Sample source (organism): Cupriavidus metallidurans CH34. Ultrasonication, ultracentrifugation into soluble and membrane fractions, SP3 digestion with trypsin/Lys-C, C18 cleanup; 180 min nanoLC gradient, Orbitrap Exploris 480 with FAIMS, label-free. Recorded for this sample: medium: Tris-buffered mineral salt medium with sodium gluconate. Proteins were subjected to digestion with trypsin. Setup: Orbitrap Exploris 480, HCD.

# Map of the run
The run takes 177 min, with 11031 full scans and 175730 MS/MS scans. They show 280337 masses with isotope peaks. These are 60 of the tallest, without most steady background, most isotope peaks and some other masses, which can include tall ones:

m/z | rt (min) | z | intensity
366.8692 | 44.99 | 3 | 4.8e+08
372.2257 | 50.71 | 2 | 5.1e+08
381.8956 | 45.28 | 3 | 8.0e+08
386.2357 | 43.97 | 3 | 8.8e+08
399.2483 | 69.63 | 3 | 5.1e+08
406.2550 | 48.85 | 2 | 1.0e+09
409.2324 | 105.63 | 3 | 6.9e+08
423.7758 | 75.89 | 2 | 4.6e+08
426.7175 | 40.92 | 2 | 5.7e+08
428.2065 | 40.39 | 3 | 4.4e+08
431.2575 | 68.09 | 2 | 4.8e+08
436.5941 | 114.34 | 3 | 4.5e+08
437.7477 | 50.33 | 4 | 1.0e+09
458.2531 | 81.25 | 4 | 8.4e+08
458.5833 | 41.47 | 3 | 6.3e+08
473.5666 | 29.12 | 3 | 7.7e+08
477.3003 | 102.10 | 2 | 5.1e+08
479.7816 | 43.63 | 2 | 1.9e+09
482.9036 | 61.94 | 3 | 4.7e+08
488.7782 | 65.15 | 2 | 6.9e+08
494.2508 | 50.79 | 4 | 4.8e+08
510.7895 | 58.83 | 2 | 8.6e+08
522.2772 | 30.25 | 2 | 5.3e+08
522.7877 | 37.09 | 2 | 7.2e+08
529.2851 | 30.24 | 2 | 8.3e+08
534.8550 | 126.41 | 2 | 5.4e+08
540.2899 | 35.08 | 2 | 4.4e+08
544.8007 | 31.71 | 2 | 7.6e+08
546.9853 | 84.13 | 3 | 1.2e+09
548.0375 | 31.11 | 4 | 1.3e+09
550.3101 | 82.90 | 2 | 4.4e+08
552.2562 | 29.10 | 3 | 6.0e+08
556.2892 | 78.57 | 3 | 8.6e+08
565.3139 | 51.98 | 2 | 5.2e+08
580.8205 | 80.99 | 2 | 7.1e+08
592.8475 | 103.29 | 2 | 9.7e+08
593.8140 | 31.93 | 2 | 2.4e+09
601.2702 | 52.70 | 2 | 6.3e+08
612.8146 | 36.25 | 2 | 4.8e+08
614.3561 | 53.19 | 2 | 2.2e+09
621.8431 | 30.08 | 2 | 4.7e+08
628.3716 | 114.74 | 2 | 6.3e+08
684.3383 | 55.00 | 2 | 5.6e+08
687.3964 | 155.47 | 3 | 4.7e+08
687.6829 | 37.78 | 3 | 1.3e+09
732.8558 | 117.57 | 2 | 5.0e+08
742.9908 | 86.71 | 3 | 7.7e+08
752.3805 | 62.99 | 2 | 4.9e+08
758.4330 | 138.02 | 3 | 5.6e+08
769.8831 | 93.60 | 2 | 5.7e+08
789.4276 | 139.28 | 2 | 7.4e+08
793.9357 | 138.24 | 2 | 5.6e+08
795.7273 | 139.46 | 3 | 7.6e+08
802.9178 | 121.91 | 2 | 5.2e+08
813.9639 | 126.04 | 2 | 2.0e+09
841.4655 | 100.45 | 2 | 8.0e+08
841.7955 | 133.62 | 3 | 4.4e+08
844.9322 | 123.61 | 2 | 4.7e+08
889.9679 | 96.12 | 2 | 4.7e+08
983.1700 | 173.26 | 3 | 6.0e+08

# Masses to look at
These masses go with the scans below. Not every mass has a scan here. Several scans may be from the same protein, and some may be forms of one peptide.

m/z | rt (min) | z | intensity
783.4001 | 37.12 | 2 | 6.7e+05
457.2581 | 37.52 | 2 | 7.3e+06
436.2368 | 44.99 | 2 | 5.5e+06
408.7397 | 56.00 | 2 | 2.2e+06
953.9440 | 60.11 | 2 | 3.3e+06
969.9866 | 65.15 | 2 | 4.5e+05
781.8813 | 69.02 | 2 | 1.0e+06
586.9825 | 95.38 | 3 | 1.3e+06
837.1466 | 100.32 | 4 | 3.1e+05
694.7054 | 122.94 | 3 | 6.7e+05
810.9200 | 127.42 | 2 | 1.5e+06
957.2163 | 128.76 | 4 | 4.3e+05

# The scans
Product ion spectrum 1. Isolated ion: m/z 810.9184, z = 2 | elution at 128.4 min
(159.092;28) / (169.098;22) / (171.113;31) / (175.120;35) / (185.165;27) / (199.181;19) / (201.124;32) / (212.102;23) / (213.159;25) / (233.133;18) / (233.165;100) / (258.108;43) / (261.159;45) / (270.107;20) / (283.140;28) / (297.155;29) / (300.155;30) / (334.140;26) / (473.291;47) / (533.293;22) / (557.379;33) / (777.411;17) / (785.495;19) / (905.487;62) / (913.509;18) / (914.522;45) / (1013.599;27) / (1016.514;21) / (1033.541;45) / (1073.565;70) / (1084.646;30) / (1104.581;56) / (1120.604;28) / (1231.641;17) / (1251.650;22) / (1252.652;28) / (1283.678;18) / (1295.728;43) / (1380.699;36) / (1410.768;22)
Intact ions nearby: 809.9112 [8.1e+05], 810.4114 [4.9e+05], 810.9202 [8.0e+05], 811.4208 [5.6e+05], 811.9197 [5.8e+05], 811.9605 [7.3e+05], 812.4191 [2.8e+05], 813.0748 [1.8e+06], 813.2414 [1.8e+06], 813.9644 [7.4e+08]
Leading candidate: LFEGTPAQMLASLDK - fairly confident, 90%
Ions assigned:
  233.165 a(2)
  261.159 b(2)
  297.155 internal-PAQ
  334.140 internal-FEG
  533.293 y(5)
  777.411 y(7)
  905.487 y(8)
  1073.565 y(10)
  1231.641 y(12)

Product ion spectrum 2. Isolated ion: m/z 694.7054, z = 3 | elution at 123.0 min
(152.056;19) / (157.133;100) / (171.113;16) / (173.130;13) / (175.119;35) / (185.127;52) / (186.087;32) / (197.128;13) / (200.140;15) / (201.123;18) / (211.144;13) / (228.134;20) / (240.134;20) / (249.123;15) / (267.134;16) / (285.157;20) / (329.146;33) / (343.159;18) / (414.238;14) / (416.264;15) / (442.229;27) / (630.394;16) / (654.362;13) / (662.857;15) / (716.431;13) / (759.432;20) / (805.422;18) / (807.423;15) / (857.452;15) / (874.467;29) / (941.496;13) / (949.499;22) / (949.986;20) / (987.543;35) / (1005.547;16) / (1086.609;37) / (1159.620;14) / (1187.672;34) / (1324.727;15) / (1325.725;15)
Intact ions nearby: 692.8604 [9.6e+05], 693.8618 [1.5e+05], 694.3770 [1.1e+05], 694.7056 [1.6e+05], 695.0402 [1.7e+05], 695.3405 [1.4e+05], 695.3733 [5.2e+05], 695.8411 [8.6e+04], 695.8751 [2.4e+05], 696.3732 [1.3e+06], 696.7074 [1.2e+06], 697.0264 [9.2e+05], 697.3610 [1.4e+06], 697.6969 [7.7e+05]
Leading candidate: ALGQVSAMHTVIDETIAAVR - confident, 99%
Ions assigned:
  157.133 a(2)
  171.113 internal-LG
  173.130 internal-TV-CO
  175.119 y(1)
  185.127 b(2)
  186.087 internal-GQ
  200.140 internal-QV-CO
  201.123 internal-TV
  228.134 internal-QV
  285.157 internal-GQV
  416.264 y(4)
  630.394 y(6)
  654.362 y(12)-NH3^2
  662.857 y(12)^2
  759.432 y(7)
  807.423 y(15)^2
  857.452 y(8)-NH3
  874.467 y(8)
  949.499 y(18)^2
  987.543 y(9)
  1086.609 y(10)
  1187.672 y(11)
  1324.727 y(12)
  1325.725 y(12) 13C

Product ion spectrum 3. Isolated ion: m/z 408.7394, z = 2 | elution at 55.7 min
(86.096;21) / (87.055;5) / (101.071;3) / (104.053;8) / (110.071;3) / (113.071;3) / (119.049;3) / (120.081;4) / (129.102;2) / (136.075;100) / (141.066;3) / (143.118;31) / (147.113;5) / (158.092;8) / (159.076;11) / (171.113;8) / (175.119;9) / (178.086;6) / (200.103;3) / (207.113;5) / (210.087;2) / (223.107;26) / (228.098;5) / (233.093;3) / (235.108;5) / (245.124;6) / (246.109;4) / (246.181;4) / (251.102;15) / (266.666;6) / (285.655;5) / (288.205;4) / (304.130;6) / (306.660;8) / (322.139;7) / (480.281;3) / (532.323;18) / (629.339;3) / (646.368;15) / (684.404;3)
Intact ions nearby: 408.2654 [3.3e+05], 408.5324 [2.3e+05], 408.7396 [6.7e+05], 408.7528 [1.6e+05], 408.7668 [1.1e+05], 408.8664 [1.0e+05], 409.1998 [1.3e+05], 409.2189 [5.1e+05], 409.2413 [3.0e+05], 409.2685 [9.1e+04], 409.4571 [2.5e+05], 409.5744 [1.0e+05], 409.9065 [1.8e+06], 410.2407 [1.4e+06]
Leading candidate: AVNPFLR - leaning, 70%; else anything else - doubtful, 30%
Ions assigned:
  86.096 L/I immonium
  87.055 N immonium
  120.081 F immonium
  143.118 a(2)
  158.092 y(1)-NH3
  171.113 b(2)
  175.119 y(1)
  266.666 y(4)^2
  288.205 y(2)
  532.323 y(4)
  629.339 y(5)-NH3
  646.368 y(5)

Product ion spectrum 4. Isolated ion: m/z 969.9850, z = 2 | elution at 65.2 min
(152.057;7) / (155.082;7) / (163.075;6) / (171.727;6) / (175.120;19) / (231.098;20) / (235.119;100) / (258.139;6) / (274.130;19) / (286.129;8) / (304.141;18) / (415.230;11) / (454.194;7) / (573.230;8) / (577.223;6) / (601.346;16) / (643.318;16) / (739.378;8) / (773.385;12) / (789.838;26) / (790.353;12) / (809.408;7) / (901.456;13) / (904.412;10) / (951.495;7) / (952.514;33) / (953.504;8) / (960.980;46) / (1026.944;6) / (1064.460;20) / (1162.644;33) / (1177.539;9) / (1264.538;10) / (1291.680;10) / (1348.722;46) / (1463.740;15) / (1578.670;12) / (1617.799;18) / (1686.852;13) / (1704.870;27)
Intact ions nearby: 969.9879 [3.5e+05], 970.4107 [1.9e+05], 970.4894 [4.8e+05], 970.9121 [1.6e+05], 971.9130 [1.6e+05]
Leading candidate: HPSGPN(deam)GEPLPVIGPQGER - confident, 98%
Ions assigned:
  155.082 internal-GP
  175.120 y(1)
  235.119 b(2)
  304.141 b(3)-H2O
  454.194 internal-PSGPN(deam)
  643.318 y(6)
  739.378 y(7)-NH3
  809.408 y(16)^2
  901.456 y(18)^2
  952.514 y(9)
  960.980 precursor-H2O^2
  1162.644 y(11)
  1291.680 y(12)
  1348.722 y(13)
  1463.740 y(14)
  1617.799 y(16)
  1686.852 y(17)-H2O
  1704.870 y(17)

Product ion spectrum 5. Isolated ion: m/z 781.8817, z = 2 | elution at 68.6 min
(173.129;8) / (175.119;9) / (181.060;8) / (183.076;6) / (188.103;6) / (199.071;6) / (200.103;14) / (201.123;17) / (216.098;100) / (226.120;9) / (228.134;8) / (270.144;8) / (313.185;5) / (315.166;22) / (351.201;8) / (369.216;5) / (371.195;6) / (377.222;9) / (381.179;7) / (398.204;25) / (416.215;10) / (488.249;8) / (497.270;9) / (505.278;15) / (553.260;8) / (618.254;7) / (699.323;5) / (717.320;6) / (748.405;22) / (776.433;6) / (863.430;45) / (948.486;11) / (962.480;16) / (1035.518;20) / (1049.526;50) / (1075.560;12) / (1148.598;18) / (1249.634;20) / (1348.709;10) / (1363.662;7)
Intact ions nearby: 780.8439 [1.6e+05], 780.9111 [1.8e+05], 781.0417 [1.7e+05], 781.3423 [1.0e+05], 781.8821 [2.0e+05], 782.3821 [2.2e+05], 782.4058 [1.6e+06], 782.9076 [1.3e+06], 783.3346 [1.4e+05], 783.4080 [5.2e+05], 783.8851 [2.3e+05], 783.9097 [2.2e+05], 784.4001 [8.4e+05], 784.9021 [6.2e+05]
Leading candidate: AQGGDVSGDAAAFGALR - fairly confident, 90%
Ions assigned:
  175.119 y(1)
  183.076 b(2)-NH3
  200.103 b(2)
  776.433 y(8)
  948.486 y(10)
  1035.518 y(11)
  1363.662 y(15)

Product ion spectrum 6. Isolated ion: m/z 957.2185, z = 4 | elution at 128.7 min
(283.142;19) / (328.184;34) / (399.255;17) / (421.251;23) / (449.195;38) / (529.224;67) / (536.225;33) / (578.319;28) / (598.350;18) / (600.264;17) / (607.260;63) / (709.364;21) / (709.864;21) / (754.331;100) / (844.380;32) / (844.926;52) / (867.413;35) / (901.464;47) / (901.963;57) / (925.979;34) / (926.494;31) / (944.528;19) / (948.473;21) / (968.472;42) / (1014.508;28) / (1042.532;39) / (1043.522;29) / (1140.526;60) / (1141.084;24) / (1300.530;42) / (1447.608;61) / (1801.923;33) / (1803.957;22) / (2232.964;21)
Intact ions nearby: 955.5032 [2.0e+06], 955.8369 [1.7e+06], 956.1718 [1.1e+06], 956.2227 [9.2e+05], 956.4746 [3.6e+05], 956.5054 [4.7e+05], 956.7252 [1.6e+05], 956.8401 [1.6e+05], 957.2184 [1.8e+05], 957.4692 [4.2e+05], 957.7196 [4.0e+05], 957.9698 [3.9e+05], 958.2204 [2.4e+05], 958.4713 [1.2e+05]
Leading candidate: VLDVPGHTAGHVAYVGDLPGAGPVVFC(cam)GDTLFASGC(cam)GR - fairly confident, 90%
Ions assigned:
  283.142 internal-PGAG
  328.184 b(3)
  449.195 y(4)
  536.225 y(5)
  607.260 y(6)
  709.364 b(14)^2
  709.864 b(14)^2 13C
  754.331 y(7)
  844.926 b(17)^2
  867.413 y(8)
  901.464 b(18)^2
  901.963 b(18)^2 13C
  1042.532 b(22)^2
  1300.530 y(12)
  1447.608 y(13)
  1801.923 b(18)

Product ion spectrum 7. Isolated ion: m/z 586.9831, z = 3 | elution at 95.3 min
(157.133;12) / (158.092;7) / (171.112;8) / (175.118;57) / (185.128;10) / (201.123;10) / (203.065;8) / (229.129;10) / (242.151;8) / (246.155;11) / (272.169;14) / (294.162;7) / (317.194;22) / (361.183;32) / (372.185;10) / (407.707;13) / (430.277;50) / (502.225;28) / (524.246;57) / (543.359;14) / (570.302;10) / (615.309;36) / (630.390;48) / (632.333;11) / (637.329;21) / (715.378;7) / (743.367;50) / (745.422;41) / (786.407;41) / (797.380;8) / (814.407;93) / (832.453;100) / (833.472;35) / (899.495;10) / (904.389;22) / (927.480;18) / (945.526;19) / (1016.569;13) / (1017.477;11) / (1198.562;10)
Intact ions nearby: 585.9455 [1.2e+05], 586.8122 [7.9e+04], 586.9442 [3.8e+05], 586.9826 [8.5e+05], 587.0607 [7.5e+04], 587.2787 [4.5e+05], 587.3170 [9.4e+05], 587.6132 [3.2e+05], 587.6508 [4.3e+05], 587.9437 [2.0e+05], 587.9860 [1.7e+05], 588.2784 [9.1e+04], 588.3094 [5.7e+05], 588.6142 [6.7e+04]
Leading candidate: SREELQALSDSILAAR - confident, 99%
Ions assigned:
  157.133 internal-AL-CO
  158.092 y(1)-NH3
  175.118 y(1)
  185.128 internal-AL
  201.123 internal-LS
  203.065 internal-SD
  229.129 y(2)-NH3
  242.151 internal-LQ
  246.155 y(2)
  317.194 y(3)
  372.185 b(6)^2
  407.707 b(7)^2
  430.277 y(4)
  502.225 b(4)
  543.359 y(5)
  615.309 b(5)
  630.390 y(6)
  743.367 b(6)
  745.422 y(7)
  786.407 a(7)
  797.380 b(7)-NH3
  814.407 b(7)
  832.453 y(8)
  899.495 a(8)
  927.480 b(8)
  945.526 y(9)
  1016.569 y(10)
  1198.562 b(11)-H2O

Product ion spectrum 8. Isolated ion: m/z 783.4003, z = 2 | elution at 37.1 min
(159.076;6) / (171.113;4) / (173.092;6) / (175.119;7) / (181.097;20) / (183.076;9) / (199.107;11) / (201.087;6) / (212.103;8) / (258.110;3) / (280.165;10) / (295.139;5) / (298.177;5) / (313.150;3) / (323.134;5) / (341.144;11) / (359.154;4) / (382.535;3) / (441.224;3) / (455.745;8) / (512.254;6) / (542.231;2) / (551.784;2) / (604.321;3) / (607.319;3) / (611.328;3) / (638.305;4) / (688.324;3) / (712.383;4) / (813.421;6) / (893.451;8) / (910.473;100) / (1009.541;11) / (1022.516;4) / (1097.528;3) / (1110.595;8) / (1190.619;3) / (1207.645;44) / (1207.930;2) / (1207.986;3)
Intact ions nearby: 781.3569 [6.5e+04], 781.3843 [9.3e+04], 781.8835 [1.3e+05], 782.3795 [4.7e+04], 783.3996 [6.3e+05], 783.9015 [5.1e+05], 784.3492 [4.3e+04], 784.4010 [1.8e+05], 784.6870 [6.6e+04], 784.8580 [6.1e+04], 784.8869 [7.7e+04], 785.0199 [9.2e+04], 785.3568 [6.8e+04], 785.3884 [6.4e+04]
Leading candidate: EAGTPTVPTTVAHER - confident, 99%
Ions assigned:
  159.076 internal-GT
  171.113 internal-VA
  173.092 a(2)
  175.119 y(1)
  181.097 internal-TP-H2O
  183.076 b(2)-H2O
  199.107 internal-TP
  201.087 b(2)
  258.110 b(3)
  280.165 internal-PTV-H2O
  298.177 internal-PTV
  341.144 b(4)-H2O
  359.154 b(4)
  441.224 y(3)
  455.745 y(8)^2
  512.254 y(4)
  604.321 y(11)^2
  607.319 internal-PTTVAH
  611.328 y(5)
  638.305 b(7)-H2O
  712.383 y(6)
  813.421 y(7)
  893.451 y(8)-NH3
  910.473 y(8)
  1009.541 y(9)
  1110.595 y(10)
  1190.619 y(11)-NH3
  1207.645 y(11)

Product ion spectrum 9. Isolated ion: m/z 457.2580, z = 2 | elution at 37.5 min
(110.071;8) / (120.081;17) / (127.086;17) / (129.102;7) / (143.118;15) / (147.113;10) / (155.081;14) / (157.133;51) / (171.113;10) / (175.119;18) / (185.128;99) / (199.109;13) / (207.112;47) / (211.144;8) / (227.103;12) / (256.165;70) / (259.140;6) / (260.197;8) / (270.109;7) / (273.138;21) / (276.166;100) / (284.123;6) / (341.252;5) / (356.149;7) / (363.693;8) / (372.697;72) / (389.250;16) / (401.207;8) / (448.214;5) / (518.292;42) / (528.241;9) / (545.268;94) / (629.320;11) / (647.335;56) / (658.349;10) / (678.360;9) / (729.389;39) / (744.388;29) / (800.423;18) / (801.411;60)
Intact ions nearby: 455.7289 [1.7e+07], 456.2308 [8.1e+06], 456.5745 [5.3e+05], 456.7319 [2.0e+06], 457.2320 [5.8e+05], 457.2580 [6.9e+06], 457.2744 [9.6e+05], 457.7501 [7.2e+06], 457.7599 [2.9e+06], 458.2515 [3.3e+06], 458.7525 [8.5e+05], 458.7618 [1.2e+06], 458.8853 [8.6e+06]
Leading candidate: LAALPGDTR - confident, 99%
Ions assigned:
  127.086 internal-PG-CO
  155.081 internal-PG
  157.133 a(2)
  175.119 y(1)
  185.128 b(2)
  211.144 internal-LP
  256.165 b(3)
  259.140 y(2)-NH3
  270.109 internal-PGD
  273.138 y(5)^2
  276.166 y(2)
  448.214 y(4)
  528.241 y(5)-NH3
  545.268 y(5)
  658.349 y(6)
  729.389 y(7)
  800.423 y(8)
Probable second peptide in the scan: LGPEEITR (2+, m/z 457.75): b(2) 171.113, y(3) 389.250, y(4) 518.292, y(5) 647.335, y(6) 744.388, y(7) 801.411

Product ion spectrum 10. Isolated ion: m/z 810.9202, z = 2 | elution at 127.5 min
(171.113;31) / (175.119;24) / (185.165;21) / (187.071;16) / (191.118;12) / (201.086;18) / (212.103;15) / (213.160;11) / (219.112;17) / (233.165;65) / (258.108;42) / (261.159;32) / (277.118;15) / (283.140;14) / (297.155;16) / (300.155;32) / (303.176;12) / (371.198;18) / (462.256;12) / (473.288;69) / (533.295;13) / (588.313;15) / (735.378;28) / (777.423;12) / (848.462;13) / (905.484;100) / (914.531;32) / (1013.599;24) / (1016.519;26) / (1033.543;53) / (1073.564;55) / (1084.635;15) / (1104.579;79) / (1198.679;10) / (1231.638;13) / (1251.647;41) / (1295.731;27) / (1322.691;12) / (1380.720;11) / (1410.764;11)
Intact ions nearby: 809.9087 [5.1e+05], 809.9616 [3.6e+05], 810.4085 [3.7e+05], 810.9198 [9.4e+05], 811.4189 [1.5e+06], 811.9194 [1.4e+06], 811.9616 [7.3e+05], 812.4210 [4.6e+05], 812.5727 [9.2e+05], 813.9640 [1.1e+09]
Same precursor as scan 1. Shared peaks include that scan's b(2), y(5), y(7), y(8), y(10) and y(12).
Leading candidate: LFEGTPAQMLASLDK - confident, 99%
Ions assigned:
  233.165 a(2)
  261.159 b(2)
  297.155 internal-PAQ
  462.256 y(4)
  533.295 y(5)
  777.423 y(7)
  905.484 y(8)
  1073.564 y(10)
  1231.638 y(12)

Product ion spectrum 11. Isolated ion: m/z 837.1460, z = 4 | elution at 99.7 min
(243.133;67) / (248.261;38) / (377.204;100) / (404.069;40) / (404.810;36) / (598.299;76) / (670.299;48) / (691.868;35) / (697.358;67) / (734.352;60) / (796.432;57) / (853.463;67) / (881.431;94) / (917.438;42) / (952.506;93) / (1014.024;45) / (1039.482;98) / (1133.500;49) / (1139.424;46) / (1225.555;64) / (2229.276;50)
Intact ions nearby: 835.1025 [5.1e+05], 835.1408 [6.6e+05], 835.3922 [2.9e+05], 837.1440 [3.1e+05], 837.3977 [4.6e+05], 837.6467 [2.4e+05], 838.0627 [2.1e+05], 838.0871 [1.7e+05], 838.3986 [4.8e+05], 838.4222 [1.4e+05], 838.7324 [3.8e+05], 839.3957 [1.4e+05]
Leading candidate: no peptide assigned

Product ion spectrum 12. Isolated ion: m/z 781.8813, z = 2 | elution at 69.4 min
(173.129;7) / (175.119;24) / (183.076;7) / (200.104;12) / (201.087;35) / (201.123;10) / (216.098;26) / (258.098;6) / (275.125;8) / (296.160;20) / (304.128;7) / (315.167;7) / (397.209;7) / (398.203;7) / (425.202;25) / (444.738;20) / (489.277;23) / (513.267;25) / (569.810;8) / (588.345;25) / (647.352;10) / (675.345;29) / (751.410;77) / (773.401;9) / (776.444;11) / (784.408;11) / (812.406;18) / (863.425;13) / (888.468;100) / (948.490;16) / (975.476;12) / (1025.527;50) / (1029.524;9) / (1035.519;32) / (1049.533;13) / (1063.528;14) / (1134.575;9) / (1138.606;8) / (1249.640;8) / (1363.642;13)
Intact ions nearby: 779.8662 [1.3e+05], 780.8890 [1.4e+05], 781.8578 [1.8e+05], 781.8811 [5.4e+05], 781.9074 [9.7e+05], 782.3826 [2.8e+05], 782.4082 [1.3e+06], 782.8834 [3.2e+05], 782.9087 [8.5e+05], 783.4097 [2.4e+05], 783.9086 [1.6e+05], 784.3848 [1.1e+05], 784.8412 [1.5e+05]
Same precursor as scan 5. Recurring here: scan 5's b(2), y(1), y(8), y(10), y(11) and y(15).
Leading candidate: AQGGDVSGDAAAFGALR - fairly confident, 90%
Ions assigned:
  175.119 y(1)
  183.076 b(2)-NH3
  200.104 b(2)
  776.444 y(8)
  948.490 y(10)
  1035.519 y(11)
  1134.575 y(12)
  1249.640 y(13)
  1363.642 y(15)

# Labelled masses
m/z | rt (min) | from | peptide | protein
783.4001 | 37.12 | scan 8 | EAGTPTVPTTVAHER | gloB
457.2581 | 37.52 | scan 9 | LAALPGDTR | gloB
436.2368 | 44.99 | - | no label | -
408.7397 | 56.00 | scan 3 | AVNPFLR (uncertain) | gloB, if the peptide is right
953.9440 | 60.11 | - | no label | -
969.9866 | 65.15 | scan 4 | HPSGPN(deam)GEPLPVIGPQGER | gloB
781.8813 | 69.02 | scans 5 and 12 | AQGGDVSGDAAAFGALR | gloB
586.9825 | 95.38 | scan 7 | SREELQALSDSILAAR | Sensor kinase (Sensor kinase, two-component system) (Q1LEP6)
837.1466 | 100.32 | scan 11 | no label | -
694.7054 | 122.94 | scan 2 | ALGQVSAMHTVIDETIAAVR | Sensor kinase (Sensor kinase, two-component system) (Q1LEP6)
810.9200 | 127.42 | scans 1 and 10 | LFEGTPAQMLASLDK | gloB
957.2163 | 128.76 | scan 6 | VLDVPGHTAGHVAYVGDLPGAGPVVFC(cam)GDTLFASGC(cam)GR | gloB

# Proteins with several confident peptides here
- Scans 1, 4, 5, 6, 8, 9, 10 and 12: 6 peptides of Hydroxyacylglutathione hydrolase (gloB, Q1LL91). These scans cover residues 69-87, 112-173, 210-224 and 243-259 of its 266 residues. Scan 3 may belong here too.
- Scans 2 and 7: 2 peptides of Sensor kinase (Sensor kinase, two-component system) (Rmet_4515, Q1LEP6). These scans cover residues 150-165 and 207-226 of its 383 residues.